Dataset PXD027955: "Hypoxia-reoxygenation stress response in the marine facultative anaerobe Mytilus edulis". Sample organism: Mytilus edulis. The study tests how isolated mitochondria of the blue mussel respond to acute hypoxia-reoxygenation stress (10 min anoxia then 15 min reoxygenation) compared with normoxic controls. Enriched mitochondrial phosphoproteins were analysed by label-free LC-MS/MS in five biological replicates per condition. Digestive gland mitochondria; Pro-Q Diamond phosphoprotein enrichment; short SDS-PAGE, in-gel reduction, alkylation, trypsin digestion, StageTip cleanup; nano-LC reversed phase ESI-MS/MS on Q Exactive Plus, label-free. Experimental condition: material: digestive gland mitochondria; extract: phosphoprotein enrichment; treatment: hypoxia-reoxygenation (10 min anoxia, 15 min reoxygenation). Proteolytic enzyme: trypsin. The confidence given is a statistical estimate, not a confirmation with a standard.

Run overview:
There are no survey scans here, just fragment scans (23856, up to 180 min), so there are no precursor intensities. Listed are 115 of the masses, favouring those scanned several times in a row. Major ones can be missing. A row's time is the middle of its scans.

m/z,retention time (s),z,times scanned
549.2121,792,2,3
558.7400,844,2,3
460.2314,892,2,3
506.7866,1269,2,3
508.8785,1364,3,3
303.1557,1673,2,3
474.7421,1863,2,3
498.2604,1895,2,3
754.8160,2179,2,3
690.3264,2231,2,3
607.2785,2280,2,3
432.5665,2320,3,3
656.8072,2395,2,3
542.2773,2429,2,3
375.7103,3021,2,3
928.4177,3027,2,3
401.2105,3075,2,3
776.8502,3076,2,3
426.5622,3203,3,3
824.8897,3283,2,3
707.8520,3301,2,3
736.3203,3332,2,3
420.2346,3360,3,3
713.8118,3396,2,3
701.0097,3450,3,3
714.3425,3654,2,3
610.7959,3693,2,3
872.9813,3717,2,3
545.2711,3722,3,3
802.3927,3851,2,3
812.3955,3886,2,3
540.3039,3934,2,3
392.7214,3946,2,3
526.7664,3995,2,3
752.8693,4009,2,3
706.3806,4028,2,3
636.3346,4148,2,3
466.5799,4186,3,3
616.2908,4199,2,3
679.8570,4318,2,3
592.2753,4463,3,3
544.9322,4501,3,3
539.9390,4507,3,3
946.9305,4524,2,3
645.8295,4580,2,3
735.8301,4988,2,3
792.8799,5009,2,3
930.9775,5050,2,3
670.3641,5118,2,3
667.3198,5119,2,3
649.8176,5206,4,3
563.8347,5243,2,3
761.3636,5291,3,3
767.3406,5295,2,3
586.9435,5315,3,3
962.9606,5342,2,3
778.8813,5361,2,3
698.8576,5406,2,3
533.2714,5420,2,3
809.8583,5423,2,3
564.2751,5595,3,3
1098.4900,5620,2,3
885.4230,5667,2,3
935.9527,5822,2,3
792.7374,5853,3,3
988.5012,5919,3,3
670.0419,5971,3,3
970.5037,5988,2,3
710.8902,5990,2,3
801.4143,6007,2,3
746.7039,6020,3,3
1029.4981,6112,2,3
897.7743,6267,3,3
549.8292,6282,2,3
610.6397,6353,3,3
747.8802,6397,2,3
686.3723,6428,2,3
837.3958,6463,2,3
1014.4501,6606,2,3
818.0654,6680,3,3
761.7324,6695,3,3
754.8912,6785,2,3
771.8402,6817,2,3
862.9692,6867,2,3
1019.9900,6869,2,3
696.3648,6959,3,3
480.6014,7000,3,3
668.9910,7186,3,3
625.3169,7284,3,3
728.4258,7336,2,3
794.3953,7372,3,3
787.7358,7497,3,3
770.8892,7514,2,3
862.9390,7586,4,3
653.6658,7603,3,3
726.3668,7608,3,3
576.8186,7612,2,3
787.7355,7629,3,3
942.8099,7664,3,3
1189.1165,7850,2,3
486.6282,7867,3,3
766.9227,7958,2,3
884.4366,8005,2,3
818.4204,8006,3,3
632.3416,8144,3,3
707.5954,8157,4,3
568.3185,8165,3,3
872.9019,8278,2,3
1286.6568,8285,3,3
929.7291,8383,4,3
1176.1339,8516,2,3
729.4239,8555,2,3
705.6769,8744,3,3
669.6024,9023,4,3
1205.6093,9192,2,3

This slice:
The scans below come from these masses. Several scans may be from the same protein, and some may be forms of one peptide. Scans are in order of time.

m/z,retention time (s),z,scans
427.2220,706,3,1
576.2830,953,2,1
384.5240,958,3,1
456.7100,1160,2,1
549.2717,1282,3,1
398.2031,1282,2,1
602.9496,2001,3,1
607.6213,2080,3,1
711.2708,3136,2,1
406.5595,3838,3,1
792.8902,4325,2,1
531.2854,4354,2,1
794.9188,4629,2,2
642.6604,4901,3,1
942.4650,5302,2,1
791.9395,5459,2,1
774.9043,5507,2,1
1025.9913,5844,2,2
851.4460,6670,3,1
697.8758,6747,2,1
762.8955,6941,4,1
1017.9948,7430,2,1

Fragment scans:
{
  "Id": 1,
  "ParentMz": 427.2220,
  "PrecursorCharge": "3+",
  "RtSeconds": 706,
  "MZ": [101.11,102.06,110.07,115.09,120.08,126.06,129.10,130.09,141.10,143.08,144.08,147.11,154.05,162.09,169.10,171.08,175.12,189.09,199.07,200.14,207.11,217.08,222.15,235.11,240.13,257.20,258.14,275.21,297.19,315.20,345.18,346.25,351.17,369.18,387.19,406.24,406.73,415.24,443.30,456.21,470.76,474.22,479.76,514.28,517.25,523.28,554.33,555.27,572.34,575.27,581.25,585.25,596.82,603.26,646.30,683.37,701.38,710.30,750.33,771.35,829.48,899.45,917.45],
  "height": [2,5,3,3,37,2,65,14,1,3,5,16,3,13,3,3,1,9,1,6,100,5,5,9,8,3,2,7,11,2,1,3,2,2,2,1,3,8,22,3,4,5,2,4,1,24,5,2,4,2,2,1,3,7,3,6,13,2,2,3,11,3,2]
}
Leading candidate: SFSEKEEPAKK (near certain)
Protein: Ribosomal protein L19 (MEDL_64797, A0A8S3V9Q3)
Peak assignments:
147.11 y1
275.21 y2
346.25 y3
443.30 y4
222.15 y4(2+)
572.34 y5
701.38 y6
829.48 y7
415.24 y7(2+)
479.76 y8(2+)
523.28 y9(2+)
596.82 y10(2+)
235.11 b2
129.10 y1-18
130.09 y1-17
257.20 y2-18
554.33 y5-18
683.37 y6-18
406.24 y7-18(2+)
406.73 y7-17(2+)
470.76 y8-18(2+)
514.28 y9-18(2+)
207.11 a2
141.10 internal PA-28
169.10 internal PA
189.09 internal SE-28
199.07 internal SE-18
200.14 internal AK
217.08 internal SE
240.13 internal EK-18
258.14 internal EK
297.19 internal PAK
345.18 internal SEK
369.18 internal EKE-18
387.19 internal EKE
474.22 internal SEKE
101.11 imm. K
102.06 imm. E
120.08 imm. F

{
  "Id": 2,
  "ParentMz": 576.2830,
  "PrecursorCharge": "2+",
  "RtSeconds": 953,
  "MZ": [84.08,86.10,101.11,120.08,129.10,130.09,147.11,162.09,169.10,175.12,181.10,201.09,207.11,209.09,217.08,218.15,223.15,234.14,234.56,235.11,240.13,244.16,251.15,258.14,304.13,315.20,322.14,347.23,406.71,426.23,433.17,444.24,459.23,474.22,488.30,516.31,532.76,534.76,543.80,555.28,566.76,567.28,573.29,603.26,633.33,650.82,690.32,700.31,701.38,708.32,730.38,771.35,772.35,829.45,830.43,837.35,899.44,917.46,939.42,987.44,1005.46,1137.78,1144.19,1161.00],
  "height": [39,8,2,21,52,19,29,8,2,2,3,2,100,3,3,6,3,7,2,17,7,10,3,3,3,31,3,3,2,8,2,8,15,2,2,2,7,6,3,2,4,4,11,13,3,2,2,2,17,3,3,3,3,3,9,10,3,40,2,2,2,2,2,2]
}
Relative to scan 1, the neutral mass is about 128.09 Da lighter. The peaks in common include that scan's b2 and y1. Moved by the same mass: scan 1's y3 to 218.15 (y2 here), y4 to 315.20 (y3 here), y5 to 444.24 (y4 here), y6 to 573.29 (y5 here), y7 to 701.38 (y6 here).
Leading candidate: SFSEKEEPAK (near certain)
Protein: Ribosomal protein L19 (MEDL_64797, A0A8S3V9Q3)
Peak assignments:
147.11 y1
218.15 y2
315.20 y3
444.24 y4
573.29 y5
701.38 y6
830.43 y7
917.46 y8
459.23 y8(2+)
532.76 y9(2+)
235.11 b2
322.14 b3
708.32 b6
837.35 b7
1005.46 b9
129.10 y1-18
130.09 y1-17
426.23 y4-18
555.28 y5-18
406.71 y7-18(2+)
899.44 y8-18
304.13 b3-18
433.17 b4-18
987.44 b9-18
207.11 a2
567.28 prec-18(2+)
169.10 internal PA
217.08 internal SE
240.13 internal EK-18
258.14 internal EK
474.22 internal SEKE
84.08 imm. K-17
101.11 imm. K
120.08 imm. F

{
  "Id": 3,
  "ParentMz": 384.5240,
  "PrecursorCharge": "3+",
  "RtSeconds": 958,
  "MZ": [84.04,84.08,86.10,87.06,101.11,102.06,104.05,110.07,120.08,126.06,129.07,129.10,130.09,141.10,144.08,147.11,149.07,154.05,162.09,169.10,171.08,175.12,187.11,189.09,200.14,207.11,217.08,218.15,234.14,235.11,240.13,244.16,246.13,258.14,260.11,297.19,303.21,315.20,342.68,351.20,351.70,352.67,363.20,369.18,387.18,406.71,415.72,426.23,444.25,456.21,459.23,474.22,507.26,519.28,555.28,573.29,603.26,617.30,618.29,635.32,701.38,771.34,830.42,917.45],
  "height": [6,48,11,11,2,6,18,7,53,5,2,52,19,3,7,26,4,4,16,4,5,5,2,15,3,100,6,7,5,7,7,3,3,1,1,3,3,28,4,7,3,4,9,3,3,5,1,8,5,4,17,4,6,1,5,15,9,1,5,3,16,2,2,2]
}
The same neutral mass as scan 2, at another charge and at about the same time. The peaks in common include that scan's y2, y3, y4, y5, y6, y7, y8 and y8(2+).
Leading candidate: SFSEKEEPAK (near certain)
Protein: Ribosomal protein L19 (MEDL_64797, A0A8S3V9Q3)
Peak assignments:
147.11 y1
218.15 y2
315.20 y3
444.25 y4
573.29 y5
701.38 y6
351.20 y6(2+)
830.42 y7
415.72 y7(2+)
917.45 y8
459.23 y8(2+)
235.11 b2
129.10 y1-18
130.09 y1-17
200.14 y2-18
297.19 y3-18
426.23 y4-18
555.28 y5-18
342.68 y6-17(2+)
406.71 y7-18(2+)
207.11 a2
141.10 internal PA-28
169.10 internal PA
189.09 internal SE-28
217.08 internal SE
240.13 internal EK-18
258.14 internal EK
369.18 internal EKE-18
387.18 internal EKE
474.22 internal SEKE
84.04 imm. E-18
84.08 imm. K-17
101.11 imm. K
102.06 imm. E
120.08 imm. F

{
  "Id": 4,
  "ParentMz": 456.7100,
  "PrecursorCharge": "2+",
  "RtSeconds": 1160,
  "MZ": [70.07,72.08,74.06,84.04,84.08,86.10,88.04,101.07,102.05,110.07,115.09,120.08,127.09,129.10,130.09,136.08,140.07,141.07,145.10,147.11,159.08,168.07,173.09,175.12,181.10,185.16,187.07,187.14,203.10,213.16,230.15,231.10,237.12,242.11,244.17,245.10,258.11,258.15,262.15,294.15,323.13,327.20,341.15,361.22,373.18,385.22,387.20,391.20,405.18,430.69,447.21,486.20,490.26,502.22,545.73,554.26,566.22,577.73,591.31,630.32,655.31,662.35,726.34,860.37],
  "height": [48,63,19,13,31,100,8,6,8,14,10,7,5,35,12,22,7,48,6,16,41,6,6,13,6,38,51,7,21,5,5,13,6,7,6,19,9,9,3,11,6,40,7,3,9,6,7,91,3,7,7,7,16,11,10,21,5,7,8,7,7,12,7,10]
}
Leading candidate: ADATYPM(+15.99)K (near certain)
Protein: Dolichyl-diphosphooligosaccharide--protein glycosyltransferase subunit STT3A (MEDL_68495, A0A8S3VH14)
Peak assignments:
147.11 y1
294.15 y2
391.20 y3
554.26 y4
655.31 y5
726.34 y6
187.07 b2
258.11 b3
129.10 y1-18
130.09 y1-17
230.15 y2-64
327.20 y3-64
490.26 y4-64
591.31 y5-64
662.35 y6-64
341.15 b4-18
159.08 a2
70.07 imm. P
74.06 imm. T
84.08 imm. K-17
88.04 imm. D
136.08 imm. Y

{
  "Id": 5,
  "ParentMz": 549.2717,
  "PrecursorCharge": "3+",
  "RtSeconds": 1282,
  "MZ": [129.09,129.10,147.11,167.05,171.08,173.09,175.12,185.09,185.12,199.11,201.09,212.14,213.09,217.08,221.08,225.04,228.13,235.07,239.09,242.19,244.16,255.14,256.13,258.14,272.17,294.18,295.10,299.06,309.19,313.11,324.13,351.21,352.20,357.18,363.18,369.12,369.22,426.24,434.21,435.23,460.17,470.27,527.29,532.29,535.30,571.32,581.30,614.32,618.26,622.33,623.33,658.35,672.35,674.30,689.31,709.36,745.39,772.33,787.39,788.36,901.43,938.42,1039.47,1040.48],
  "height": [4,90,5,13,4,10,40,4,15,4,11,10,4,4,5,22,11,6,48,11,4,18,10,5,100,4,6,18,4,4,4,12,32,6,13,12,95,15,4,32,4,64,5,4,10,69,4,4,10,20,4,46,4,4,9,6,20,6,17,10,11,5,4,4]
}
Leading candidate: IKAEETDNSSTTPPR (very likely)
Protein: SLC4A7 (MEDL_56183, A0A8S3UJN4)
Peak assignments:
175.12 y1
272.17 y2
369.22 y3
185.12 y3(2+)
470.27 y4
658.35 y6
745.39 y7
242.19 b2
571.32 b5
672.35 b6
787.39 b7
901.43 b8
255.14 y2-17
352.20 y3-17
173.09 internal AE-28
199.11 internal TP
201.09 internal AE
217.08 internal TD

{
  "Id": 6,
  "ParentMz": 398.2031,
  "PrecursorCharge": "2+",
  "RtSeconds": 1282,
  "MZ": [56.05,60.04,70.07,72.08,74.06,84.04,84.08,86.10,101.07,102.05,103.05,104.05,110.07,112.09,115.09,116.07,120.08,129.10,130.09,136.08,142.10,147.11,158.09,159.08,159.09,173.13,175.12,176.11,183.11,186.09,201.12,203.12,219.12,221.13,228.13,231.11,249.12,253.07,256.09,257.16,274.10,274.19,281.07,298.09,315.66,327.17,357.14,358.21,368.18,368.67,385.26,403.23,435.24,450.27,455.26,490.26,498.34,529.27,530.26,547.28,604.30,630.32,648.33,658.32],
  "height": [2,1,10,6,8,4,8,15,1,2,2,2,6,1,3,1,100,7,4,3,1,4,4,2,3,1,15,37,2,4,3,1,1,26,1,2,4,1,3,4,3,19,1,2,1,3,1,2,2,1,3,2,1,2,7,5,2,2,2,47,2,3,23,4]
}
Leading candidate: FTGSEVR (near certain)
Protein: PMPCB (MEDL_52818, A0A8S3U3K4)
Peak assignments:
175.12 y1
274.19 y2
403.23 y3
490.26 y4
547.28 y5
648.33 y6
249.12 b2
158.09 y1-17
257.16 y2-17
529.27 y5-18
630.32 y6-18
315.66 y6-18(2+)
231.11 b2-18
221.13 a2
159.08 internal TG
256.09 internal GSE-18
274.10 internal GSE
60.04 imm. S
72.08 imm. V
74.06 imm. T
84.04 imm. E-18
102.05 imm. E
112.09 imm. R-17
120.08 imm. F

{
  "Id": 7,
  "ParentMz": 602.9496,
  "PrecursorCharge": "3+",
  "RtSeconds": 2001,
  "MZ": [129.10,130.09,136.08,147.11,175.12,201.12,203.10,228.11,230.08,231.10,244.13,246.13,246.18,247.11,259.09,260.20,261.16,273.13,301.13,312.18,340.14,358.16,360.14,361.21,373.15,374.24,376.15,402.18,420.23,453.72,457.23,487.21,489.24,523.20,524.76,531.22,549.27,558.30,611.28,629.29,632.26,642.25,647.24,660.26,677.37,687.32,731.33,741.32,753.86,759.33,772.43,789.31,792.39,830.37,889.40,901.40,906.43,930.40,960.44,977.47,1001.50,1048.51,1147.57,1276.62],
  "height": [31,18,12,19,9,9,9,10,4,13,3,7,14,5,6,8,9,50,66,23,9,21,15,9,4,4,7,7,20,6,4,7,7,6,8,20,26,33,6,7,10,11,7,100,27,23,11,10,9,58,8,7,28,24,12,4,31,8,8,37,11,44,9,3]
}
Leading candidate: HYTEEVAANDKEC(+57.02)IK (near certain)
Protein: Proteasome subunit alpha type (MEDL_61506, A0A8S3UW39)
Peak assignments:
147.11 y1
260.20 y2
420.23 y3
549.27 y4
677.37 y5
792.39 y6
906.43 y7
453.72 y7(2+)
977.47 y8
489.24 y8(2+)
1048.51 y9
524.76 y9(2+)
1276.62 y11
753.86 y13(2+)
301.13 b2
402.18 b3
531.22 b4
660.26 b5
759.33 b6
830.37 b7
901.40 b8
129.10 y1-18
130.09 y1-17
889.40 y7-17
960.44 y8-17
642.25 b5-18
741.32 b6-18
273.13 a2
632.26 a5
203.10 internal TE-28
230.08 internal ND
231.10 internal TE
244.13 internal DK
259.09 internal EE
358.16 internal EEV
360.14 internal TEE
487.21 internal NDKE
523.20 internal YTEE
136.08 imm. Y

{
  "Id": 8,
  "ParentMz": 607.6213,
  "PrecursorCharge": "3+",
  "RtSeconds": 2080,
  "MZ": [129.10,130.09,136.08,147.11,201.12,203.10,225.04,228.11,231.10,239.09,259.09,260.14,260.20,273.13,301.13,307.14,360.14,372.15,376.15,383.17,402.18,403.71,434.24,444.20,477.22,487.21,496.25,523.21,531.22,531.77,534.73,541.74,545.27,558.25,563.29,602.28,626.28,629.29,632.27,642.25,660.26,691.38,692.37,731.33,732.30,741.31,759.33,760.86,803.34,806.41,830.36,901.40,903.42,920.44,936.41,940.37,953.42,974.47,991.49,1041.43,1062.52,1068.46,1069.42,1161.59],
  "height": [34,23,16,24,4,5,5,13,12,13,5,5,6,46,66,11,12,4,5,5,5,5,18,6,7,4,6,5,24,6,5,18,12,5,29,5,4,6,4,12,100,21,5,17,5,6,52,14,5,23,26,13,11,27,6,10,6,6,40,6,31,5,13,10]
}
Relative to scan 7, this peptide measures about 14.02 Da heavier. Recurring here: that scan's b3, b4, b5, b6, b7, b8, y1 and y2. Shifted by that mass: that scan's y3 to 434.24, y4 to 563.29, y5 to 691.38, y6 to 806.41, y7 to 920.44.
Leading candidate: HYTEEVAANDKEC(+71.04)IK (very likely)
Protein: Proteasome subunit alpha type (MEDL_61506, A0A8S3UW39)
Peak assignments:
147.11 y1
260.20 y2
434.24 y3
563.29 y4
691.38 y5
806.41 y6
403.71 y6(2+)
920.44 y7
991.49 y8
496.25 y8(2+)
1062.52 y9
531.77 y9(2+)
1161.59 y10
760.86 y13(2+)
301.13 b2
402.18 b3
531.22 b4
660.26 b5
759.33 b6
830.36 b7
901.40 b8
129.10 y1-18
130.09 y1-17
545.27 y4-18
903.42 y7-17
642.25 b5-18
273.13 a2
731.33 a6
203.10 internal TE-28
231.10 internal TE
259.09 internal EE
360.14 internal TEE
372.15 internal AAND
487.21 internal NDKE
523.21 internal YTEE
136.08 imm. Y

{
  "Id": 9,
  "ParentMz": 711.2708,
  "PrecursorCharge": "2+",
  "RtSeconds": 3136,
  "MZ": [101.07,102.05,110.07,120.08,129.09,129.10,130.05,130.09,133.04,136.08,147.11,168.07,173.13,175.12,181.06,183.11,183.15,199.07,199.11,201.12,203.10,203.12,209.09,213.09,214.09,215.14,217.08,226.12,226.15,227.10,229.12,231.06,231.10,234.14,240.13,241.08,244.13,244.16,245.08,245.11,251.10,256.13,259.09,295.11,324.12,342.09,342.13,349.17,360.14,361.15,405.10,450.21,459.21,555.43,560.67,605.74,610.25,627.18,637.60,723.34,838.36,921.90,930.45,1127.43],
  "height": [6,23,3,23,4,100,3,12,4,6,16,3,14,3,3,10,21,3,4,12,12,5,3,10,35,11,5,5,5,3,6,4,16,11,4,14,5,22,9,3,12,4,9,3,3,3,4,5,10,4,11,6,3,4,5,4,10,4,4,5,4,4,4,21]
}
Leading candidate: FM(+15.99)C(+57.02)EDIC(+57.02)TDSK (near certain)
Protein: TRIM2_3 (MEDL_35668, A0A8S3SQ87)
Peak assignments:
147.11 y1
234.14 y2
349.17 y3
450.21 y4
610.25 y5
838.36 y7
1127.43 y9
295.11 b2
129.10 y1-18
130.09 y1-17
102.05 imm. E
120.08 imm. F
133.04 imm. C(cam)

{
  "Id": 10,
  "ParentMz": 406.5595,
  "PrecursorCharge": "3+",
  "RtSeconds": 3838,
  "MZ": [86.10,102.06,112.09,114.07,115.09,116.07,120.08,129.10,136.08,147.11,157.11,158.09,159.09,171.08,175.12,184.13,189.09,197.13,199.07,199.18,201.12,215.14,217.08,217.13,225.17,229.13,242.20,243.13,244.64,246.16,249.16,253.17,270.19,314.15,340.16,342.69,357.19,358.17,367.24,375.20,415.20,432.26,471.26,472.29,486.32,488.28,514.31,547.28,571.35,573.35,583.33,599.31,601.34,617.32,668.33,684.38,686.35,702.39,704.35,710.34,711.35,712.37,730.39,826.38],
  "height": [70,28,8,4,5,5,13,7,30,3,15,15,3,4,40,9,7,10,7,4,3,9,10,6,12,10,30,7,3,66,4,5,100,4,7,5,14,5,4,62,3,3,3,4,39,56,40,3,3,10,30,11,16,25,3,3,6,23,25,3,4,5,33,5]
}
Leading candidate: RIPFSEIEAR (near certain)
Protein: PMPCB (MEDL_52818, A0A8S3U3K4)
Peak assignments:
175.12 y1
246.16 y2
375.20 y3
488.28 y4
244.64 y4(2+)
617.32 y5
704.35 y6
270.19 b2
367.24 b3
184.13 b3(2+)
514.31 b4
601.34 b5
730.39 b6
157.11 y1-18
158.09 y1-17
229.13 y2-17
357.19 y3-18
358.17 y3-17
471.26 y4-17
599.31 y5-18
686.35 y6-18
253.17 b2-17
583.33 b5-18
712.37 b6-18
242.20 a2
486.32 a4
573.35 a5
702.39 a6
189.09 internal SE-28
199.07 internal SE-18
215.14 internal EI-28
217.08 internal SE
243.13 internal EI
86.10 imm. L/I
102.06 imm. E
112.09 imm. R-17
120.08 imm. F

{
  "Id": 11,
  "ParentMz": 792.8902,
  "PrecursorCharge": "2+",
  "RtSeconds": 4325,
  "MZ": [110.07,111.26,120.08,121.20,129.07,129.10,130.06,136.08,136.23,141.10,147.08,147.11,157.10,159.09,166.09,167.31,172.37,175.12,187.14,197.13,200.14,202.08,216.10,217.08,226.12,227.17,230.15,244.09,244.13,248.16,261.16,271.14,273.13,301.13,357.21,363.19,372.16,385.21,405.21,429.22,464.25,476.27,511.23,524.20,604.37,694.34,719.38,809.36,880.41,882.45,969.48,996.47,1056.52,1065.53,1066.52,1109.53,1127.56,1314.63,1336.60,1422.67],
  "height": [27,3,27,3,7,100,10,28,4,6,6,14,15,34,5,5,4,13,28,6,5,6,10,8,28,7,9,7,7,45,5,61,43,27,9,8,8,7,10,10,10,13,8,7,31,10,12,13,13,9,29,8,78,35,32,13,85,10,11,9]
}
Leading candidate: GVNWASSYDKLDTK selected as M+1 (near certain)
Protein: FAM172 family protein homolog CG10038,Cotranscriptional regulator FAM172A,Cotranscriptional regulator FAM172A homolog (MEDL_10307, A0A8S3QL95)
Peak assignments:
147.11 y1
248.16 y2
363.19 y3
476.27 y4
604.37 y5
719.38 y6
882.45 y7
969.48 y8
1056.52 y9
1127.56 y10
157.10 b2
271.14 b3
1336.60 b12
230.15 y2-18
1109.53 y10-18
511.23 b5-17
129.10 a2
217.08 internal DT
244.13 internal DK
273.13 internal NW-28
301.13 internal NW
357.21 internal DKL
372.16 internal NWA
136.08 imm. Y
159.09 imm. W

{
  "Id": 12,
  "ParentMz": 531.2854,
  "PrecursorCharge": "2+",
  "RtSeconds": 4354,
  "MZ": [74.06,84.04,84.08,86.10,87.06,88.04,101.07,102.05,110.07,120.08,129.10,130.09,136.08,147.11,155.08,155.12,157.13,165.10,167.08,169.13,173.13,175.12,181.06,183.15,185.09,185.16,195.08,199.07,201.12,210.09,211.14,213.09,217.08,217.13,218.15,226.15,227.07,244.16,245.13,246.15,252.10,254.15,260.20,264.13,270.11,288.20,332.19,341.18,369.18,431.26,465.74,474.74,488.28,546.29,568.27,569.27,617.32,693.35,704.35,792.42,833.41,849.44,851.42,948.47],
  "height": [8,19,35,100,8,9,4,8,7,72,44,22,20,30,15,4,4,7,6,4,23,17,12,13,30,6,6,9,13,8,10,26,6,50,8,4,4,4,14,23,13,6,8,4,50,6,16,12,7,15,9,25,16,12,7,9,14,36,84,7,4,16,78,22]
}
Relative to scan 10, this peptide measures about 156.10 Da lighter. The peaks in common include that scan's y1, y2, y4, y5 and y6. Moved by the same mass: scan 10's b3 to 211.14 (b2 here).
Leading candidate: IPFSEIEAR (near certain)
Protein: PMPCB (MEDL_52818, A0A8S3U3K4)
Peak assignments:
175.12 y1
246.15 y2
488.28 y4
617.32 y5
704.35 y6
851.42 y7
948.47 y8
474.74 y8(2+)
211.14 b2
833.41 y7-18
465.74 y8-18(2+)
183.15 a2
199.07 internal SE-18
217.08 internal SE
217.13 internal PF-28
245.13 internal PF
84.04 imm. E-18
86.10 imm. L/I
102.05 imm. E
120.08 imm. F
Apparently also in the isolation window: DPGVFDVNAK [z=2] - y1 147.11, b2 213.09, y2 218.15, b3 270.11, y3 332.19, b4 369.18, y4 431.26, y5 546.29, y6 693.35, y7 792.42, y8 849.44

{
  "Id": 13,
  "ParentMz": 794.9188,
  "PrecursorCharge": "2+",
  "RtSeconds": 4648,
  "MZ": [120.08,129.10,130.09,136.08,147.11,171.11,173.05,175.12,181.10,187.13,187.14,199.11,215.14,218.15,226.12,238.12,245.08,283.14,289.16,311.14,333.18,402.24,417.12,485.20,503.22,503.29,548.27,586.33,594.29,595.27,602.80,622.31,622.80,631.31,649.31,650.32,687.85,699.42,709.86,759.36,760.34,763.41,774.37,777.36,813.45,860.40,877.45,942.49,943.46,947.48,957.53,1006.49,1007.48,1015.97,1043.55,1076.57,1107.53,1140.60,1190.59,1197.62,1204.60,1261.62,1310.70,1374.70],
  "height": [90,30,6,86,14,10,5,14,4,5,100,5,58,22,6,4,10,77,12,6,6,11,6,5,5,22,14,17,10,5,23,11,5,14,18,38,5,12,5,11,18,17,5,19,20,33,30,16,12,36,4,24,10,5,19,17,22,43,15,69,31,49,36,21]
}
Leading candidate: TILGPTENIM(+15.99)TINR (near certain)
Protein: PMPCB (MEDL_52818, A0A8S3U3K4)
Peak assignments:
175.12 y1
289.16 y2
402.24 y3
503.29 y4
650.32 y5
763.41 y6
877.45 y7
1006.49 y8
1107.53 y9
1204.60 y10
602.80 y10(2+)
1261.62 y11
631.31 y11(2+)
1374.70 y12
687.85 y12(2+)
215.14 b2
586.33 y5-64
699.42 y6-64
813.45 y7-64
1043.55 y9-64
1140.60 y10-64
594.29 y10-17(2+)
1197.62 y11-64
622.31 y11-18(2+)
622.80 y11-17(2+)
1310.70 y12-64
187.14 a2

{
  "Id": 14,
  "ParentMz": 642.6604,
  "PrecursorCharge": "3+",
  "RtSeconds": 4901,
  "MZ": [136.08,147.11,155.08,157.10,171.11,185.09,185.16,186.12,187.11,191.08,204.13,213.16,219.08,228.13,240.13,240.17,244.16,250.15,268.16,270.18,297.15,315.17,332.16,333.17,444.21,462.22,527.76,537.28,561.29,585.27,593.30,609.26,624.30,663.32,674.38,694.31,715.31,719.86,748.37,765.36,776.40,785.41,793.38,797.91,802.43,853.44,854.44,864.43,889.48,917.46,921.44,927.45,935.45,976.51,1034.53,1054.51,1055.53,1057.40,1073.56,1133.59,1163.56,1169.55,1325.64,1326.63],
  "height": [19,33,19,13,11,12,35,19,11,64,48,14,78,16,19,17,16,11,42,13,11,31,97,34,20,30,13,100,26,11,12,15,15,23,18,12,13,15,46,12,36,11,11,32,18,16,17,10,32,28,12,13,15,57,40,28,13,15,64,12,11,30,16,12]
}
Leading candidate: M(+15.99)ALVGLGVDHDQLVEEGK (near certain)
Protein: QCR2 (MEDL_49481, A0A8S3U2W9)
Peak assignments:
147.11 y1
204.13 y2
333.17 y3
462.22 y4
561.29 y5
674.38 y6
802.43 y7
917.46 y8
1054.51 y9
527.76 y9(2+)
1169.55 y10
585.27 y10(2+)
1325.64 y12
663.32 y12(2+)
719.86 y13(2+)
748.37 y14(2+)
797.91 y15(2+)
854.44 y16(2+)
219.08 b2
332.16 b3
186.12 y2-18
187.11 y2-17
315.17 y3-18
444.21 y4-18
785.41 y7-17
155.08 b2-64
268.16 b3-64
191.08 a2
157.10 internal VG
171.11 internal GL
185.16 internal LV-28
213.16 internal LV
228.13 internal GLG
270.18 internal LVG

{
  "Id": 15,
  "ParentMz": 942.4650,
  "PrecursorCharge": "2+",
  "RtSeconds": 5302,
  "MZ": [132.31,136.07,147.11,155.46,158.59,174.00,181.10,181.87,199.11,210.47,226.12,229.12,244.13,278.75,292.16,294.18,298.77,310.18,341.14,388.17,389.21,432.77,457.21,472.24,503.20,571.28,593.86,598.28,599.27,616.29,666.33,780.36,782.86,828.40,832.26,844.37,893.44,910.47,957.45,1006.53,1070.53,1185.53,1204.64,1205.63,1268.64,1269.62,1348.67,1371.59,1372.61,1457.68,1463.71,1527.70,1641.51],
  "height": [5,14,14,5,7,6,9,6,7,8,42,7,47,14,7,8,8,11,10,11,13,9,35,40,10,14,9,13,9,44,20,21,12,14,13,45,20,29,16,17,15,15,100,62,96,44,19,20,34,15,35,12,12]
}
Leading candidate: IDKDGSPTLLNC(+57.02)LM(+15.99)YK (near certain)
Protein: Dolichyl-diphosphooligosaccharide--protein glycosyltransferase subunit STT3A (MEDL_68495, A0A8S3VH14)
Peak assignments:
147.11 y1
310.18 y2
457.21 y3
844.37 y6
957.45 y7
1070.53 y8
1268.64 y10
1527.70 y13
828.40 y14(2+)
229.12 b2
472.24 b4
616.29 b6
292.16 y2-18
666.33 y5-64
780.36 y6-64
1006.53 y8-64
1463.71 y13-64
598.28 b6-18
599.27 b6-17
910.47 b9-17
136.07 imm. Y

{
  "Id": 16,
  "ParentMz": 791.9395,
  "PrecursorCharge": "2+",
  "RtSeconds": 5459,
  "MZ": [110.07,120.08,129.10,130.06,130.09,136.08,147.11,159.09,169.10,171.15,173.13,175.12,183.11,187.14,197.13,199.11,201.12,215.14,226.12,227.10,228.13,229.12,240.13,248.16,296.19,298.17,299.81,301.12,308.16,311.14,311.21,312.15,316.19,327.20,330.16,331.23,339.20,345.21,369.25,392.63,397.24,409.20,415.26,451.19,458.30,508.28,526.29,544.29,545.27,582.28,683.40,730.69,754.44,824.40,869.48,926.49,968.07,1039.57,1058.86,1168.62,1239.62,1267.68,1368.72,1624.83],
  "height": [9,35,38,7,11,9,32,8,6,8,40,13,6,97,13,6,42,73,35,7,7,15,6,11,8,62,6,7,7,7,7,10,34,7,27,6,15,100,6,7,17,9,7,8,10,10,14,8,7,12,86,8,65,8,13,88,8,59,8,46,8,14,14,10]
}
Leading candidate: TLTVEIGDAPQLPTK (near certain)
Protein: RASA1 (MEDL_58062, A0A8S3UQZ3)
Peak assignments:
147.11 y1
248.16 y2
345.21 y3
458.30 y4
683.40 y6
754.44 y7
869.48 y8
926.49 y9
1039.57 y10
1168.62 y11
1267.68 y12
215.14 b2
316.19 b3
415.26 b4
544.29 b5
129.10 y1-18
130.09 y1-17
327.20 y3-18
197.13 b2-18
298.17 b3-18
397.24 b4-18
526.29 b5-18
187.14 a2
169.10 internal AP
173.13 internal TV-28
183.11 internal TV-18
199.11 internal PT
201.12 internal TV
226.12 internal PQ
229.12 internal VE
312.15 internal TVE-18
330.16 internal TVE
339.20 internal PQL

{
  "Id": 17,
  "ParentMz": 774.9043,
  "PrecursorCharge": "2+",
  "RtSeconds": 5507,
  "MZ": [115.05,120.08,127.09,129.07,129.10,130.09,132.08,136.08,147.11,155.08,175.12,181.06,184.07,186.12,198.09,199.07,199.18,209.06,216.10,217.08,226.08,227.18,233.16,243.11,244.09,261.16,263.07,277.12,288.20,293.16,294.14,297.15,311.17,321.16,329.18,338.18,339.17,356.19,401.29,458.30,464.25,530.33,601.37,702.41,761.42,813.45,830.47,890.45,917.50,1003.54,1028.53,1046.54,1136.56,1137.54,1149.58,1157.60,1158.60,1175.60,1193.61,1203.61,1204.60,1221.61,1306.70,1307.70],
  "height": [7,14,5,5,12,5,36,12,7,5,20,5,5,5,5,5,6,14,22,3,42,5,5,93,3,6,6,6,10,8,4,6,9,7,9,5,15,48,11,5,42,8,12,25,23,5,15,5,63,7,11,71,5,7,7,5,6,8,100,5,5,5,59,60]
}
Leading candidate: NQLFESQTAEILR (near certain)
Protein: QCR2 (MEDL_49481, A0A8S3U2W9)
Peak assignments:
175.12 y1
288.20 y2
401.29 y3
530.33 y4
601.37 y5
702.41 y6
830.47 y7
917.50 y8
1046.54 y9
1193.61 y10
1306.70 y11
243.11 b2
356.19 b3
813.45 y7-17
1028.53 y9-18
1175.60 y10-18
226.08 b2-17
338.18 b3-18
339.17 b3-17
198.09 internal SQ-18
199.07 internal ES-18
199.18 internal IL-28
216.10 internal SQ
217.08 internal ES
227.18 internal IL
233.16 internal LF-28
261.16 internal LF
277.12 internal FE
120.08 imm. F
1307.70 y11 13C

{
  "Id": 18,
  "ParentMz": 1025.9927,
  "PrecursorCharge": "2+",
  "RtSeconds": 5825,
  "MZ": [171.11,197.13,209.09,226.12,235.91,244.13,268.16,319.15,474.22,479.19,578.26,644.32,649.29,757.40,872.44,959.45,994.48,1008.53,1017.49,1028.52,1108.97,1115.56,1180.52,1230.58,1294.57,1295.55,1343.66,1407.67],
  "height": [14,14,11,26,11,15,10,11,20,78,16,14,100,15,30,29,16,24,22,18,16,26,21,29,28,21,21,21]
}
Leading candidate: DKTEGLLDGVM(+15.99)QVAVC(+71.04)GTQ (likely)
Protein: Integrin beta (MEDL_40100, A0A8S3T154), if the peptide is right
Peak assignments:
479.19 y4
578.26 y5
649.29 y6
1294.57 y12
1407.67 y13
244.13 b2
474.22 b4
644.32 b6
757.40 b7
872.44 b8
1028.52 b10
959.45 y9-64
1115.56 y11-64
1230.58 y12-64
1343.66 y13-64
226.12 b2-18
1017.49 prec-17(2+)
171.11 internal GL

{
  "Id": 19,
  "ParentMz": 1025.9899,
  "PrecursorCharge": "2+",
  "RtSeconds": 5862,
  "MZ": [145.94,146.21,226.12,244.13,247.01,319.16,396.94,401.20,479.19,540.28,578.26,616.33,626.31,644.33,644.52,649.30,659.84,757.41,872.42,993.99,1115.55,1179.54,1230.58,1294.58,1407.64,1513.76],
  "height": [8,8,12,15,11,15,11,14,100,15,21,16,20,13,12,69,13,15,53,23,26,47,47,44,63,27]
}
Leading candidate: DKTEGLLDGVM(+15.99)QVAVC(+71.04)GTQ (long shot)
Protein: Integrin beta (MEDL_40100, A0A8S3T154), if the peptide is right
Peak assignments:
479.19 y4
578.26 y5
649.30 y6
1179.54 y11
1294.58 y12
1407.64 y13
244.13 b2
644.33 b6
757.41 b7
872.42 b8
1115.55 y11-64
1230.58 y12-64
1513.76 y15-64
226.12 b2-18
626.31 b6-18
616.33 a6
993.99 prec-64(2+)

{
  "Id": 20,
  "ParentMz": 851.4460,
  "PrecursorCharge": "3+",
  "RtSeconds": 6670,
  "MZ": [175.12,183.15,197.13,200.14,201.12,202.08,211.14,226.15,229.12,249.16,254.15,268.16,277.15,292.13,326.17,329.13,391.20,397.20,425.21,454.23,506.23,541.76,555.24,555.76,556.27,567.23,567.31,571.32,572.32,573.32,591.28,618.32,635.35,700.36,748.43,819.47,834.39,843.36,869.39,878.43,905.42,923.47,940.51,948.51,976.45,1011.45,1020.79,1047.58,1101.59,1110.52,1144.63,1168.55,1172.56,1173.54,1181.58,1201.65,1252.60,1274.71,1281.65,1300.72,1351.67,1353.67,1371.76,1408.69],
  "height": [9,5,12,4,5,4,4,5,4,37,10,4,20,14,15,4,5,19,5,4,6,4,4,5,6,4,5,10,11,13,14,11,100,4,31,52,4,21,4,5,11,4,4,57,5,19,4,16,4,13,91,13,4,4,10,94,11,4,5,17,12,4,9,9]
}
Leading candidate: YLYDKC(+57.02)PAVAAVGPVEALPIYSR (near certain)
Protein: PMPCB (MEDL_52818, A0A8S3U3K4)
Peak assignments:
175.12 y1
425.21 y3
635.35 y5
748.43 y6
819.47 y7
948.51 y8
1047.58 y9
1144.63 y10
1201.65 y11
1300.72 y12
1371.76 y13
277.15 b2
555.24 b4
843.36 b6
1011.45 b8
506.23 b8(2+)
1110.52 b9
555.76 b9(2+)
1181.58 b10
591.28 b10(2+)
1252.60 b11
1351.67 b12
1408.69 b13
618.32 y5-17
249.16 a2
183.15 internal LP-28
197.13 internal PV
201.12 internal VE-28
211.14 internal LP
229.12 internal VE
254.15 internal VGP
268.16 internal PAV
326.17 internal PVE
329.13 internal C(+57.02)PA
397.20 internal PVEA
556.27 b9(2+) 13C

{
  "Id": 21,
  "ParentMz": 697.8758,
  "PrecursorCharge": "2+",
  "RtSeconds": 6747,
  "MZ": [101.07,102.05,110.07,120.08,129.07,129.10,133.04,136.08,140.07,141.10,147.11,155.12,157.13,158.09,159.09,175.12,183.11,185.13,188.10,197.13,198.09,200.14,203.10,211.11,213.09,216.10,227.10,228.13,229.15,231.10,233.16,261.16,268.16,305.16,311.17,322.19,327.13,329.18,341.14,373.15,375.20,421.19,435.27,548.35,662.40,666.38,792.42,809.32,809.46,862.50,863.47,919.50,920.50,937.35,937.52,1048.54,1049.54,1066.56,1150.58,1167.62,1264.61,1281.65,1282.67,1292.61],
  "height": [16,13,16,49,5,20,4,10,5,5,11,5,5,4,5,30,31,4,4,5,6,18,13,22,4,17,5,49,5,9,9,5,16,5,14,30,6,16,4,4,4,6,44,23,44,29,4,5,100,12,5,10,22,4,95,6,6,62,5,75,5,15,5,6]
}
Leading candidate: LNTEQFNILFR (near certain)
Protein: Dolichyl-diphosphooligosaccharide--protein glycosyltransferase subunit STT3A (MEDL_68495, A0A8S3VH14)
Peak assignments:
175.12 y1
322.19 y2
435.27 y3
548.35 y4
662.40 y5
809.46 y6
937.52 y7
1066.56 y8
1167.62 y9
1281.65 y10
228.13 b2
329.18 b3
158.09 y1-17
305.16 y2-17
920.50 y7-17
1048.54 y8-18
1049.54 y8-17
1150.58 y9-17
211.11 b2-17
311.17 b3-18
200.14 a2
188.10 internal NT-28
198.09 internal NT-18
203.10 internal TE-28
213.09 internal TE-18
216.10 internal NT
231.10 internal TE
233.16 internal LF-28
261.16 internal LF
375.20 internal FNI
101.07 imm. Q
102.05 imm. E
120.08 imm. F

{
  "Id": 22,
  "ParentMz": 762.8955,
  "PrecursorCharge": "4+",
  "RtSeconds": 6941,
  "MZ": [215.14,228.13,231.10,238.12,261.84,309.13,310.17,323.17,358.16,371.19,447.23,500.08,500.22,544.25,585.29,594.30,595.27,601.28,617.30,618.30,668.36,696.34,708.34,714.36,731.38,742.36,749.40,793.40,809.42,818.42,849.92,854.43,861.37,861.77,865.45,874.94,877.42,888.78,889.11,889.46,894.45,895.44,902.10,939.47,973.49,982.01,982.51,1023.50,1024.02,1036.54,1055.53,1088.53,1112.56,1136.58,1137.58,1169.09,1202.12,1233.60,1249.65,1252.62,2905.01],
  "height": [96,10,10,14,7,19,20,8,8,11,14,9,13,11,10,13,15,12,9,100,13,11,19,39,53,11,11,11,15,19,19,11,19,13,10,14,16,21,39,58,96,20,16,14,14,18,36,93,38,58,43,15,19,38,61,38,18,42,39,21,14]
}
Leading candidate: TILGPTENIM(+15.99)TINRNDLLEYIGNHYK (near certain)
Protein: PMPCB (MEDL_52818, A0A8S3U3K4)
Peak assignments:
310.17 y2
447.23 y3
618.30 y5
731.38 y6
894.45 y7
1023.50 y8
1136.58 y9
1249.65 y10
874.94 y14(2+)
982.01 y16(2+)
1055.53 y17(2+)
1169.09 y19(2+)
1233.60 y20(2+)
888.78 y22(3+)
215.14 b2
544.25 y4-17
601.28 y5-17
714.36 y6-17
877.42 y7-17
973.49 y16-17(2+)
228.13 internal NI
231.10 internal TE
309.13 internal GNH
500.22 internal NRND
889.11 y22(3+) 13C
982.51 y16(2+) 13C

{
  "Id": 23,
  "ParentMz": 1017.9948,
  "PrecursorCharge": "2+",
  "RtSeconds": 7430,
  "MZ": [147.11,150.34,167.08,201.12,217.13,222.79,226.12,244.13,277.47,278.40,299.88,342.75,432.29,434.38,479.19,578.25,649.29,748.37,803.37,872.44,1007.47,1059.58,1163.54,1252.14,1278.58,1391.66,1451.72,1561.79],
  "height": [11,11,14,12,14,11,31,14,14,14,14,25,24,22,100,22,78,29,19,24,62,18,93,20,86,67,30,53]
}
Leading candidate: DKTEGLLDGVMQVAVC(+71.04)GTQ (likely)
Protein: Integrin beta (MEDL_40100, A0A8S3T154), if the peptide is right
Peak assignments:
479.19 y4
578.25 y5
649.29 y6
748.37 y7
1007.47 y9
1163.54 y11
1278.58 y12
1391.66 y13
1561.79 y15
244.13 b2
872.44 b8
226.12 b2-18

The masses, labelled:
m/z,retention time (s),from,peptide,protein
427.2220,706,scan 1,SFSEKEEPAKK,Ribosomal protein L19 (A0A8S3V9Q3)
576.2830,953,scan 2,SFSEKEEPAK,Ribosomal protein L19 (A0A8S3V9Q3)
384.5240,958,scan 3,SFSEKEEPAK,Ribosomal protein L19 (A0A8S3V9Q3)
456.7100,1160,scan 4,ADATYPM(+15.99)K,Dolichyl-diphosphooligosaccharide--protein glycosyltransferase subunit STT3A (A0A8S3VH14)
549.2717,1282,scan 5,IKAEETDNSSTTPPR,SLC4A7 (A0A8S3UJN4)
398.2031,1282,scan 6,FTGSEVR,PMPCB (A0A8S3U3K4)
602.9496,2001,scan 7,HYTEEVAANDKEC(+57.02)IK,Proteasome subunit alpha type (A0A8S3UW39)
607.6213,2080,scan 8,HYTEEVAANDKEC(+71.04)IK,Proteasome subunit alpha type (A0A8S3UW39)
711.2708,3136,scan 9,FM(+15.99)C(+57.02)EDIC(+57.02)TDSK,TRIM2_3 (A0A8S3SQ87)
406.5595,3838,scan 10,RIPFSEIEAR,PMPCB (A0A8S3U3K4)
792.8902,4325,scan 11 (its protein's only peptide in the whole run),GVNWASSYDKLDTK selected as M+1,"FAM172 family protein homolog CG10038,Cotranscriptional regulator FAM172A,Cotranscriptional regulator FAM172A homolog (A0A8S3QL95) (rests on one peptide)"
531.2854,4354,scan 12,IPFSEIEAR,PMPCB (A0A8S3U3K4)
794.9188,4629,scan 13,TILGPTENIM(+15.99)TINR,PMPCB (A0A8S3U3K4)
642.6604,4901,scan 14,M(+15.99)ALVGLGVDHDQLVEEGK,QCR2 (A0A8S3U2W9)
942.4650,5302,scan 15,IDKDGSPTLLNC(+57.02)LM(+15.99)YK,Dolichyl-diphosphooligosaccharide--protein glycosyltransferase subunit STT3A (A0A8S3VH14)
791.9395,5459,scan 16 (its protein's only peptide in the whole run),TLTVEIGDAPQLPTK,RASA1 (A0A8S3UQZ3) (rests on one peptide)
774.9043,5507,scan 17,NQLFESQTAEILR,QCR2 (A0A8S3U2W9)
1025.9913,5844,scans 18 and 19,DKTEGLLDGVM(+15.99)QVAVC(+71.04)GTQ (uncertain),"Integrin beta (A0A8S3T154), if the peptide is right"
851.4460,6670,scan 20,YLYDKC(+57.02)PAVAAVGPVEALPIYSR,PMPCB (A0A8S3U3K4)
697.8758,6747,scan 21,LNTEQFNILFR,Dolichyl-diphosphooligosaccharide--protein glycosyltransferase subunit STT3A (A0A8S3VH14)
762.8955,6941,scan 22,TILGPTENIM(+15.99)TINRNDLLEYIGNHYK,PMPCB (A0A8S3U3K4)
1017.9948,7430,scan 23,DKTEGLLDGVMQVAVC(+71.04)GTQ (uncertain),"Integrin beta (A0A8S3T154), if the peptide is right"

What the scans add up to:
- Scans 1, 2 and 3: 2 peptides of Ribosomal protein L19 (MEDL_64797, A0A8S3V9Q3). These scans cover residues 187-197 of its 197 residues.
- Scans 4, 15 and 21: 3 peptides of Dolichyl-diphosphooligosaccharide--protein glycosyltransferase subunit STT3A (MEDL_68495, A0A8S3VH14). These scans cover residues 690-700, 844-851 and 1024-1039 of its 1100 residues.
- Scans 6, 10, 12, 13, 20 and 22: 6 peptides of PMPCB (MEDL_52818, A0A8S3U3K4). These scans cover residues 197-222, 252-258, 406-415 and 431-453 of its 463 residues.
- Scans 14 and 17: 2 peptides of QCR2 (MEDL_49481, A0A8S3U2W9). These scans cover residues 127-139 and 214-231 of its 531 residues.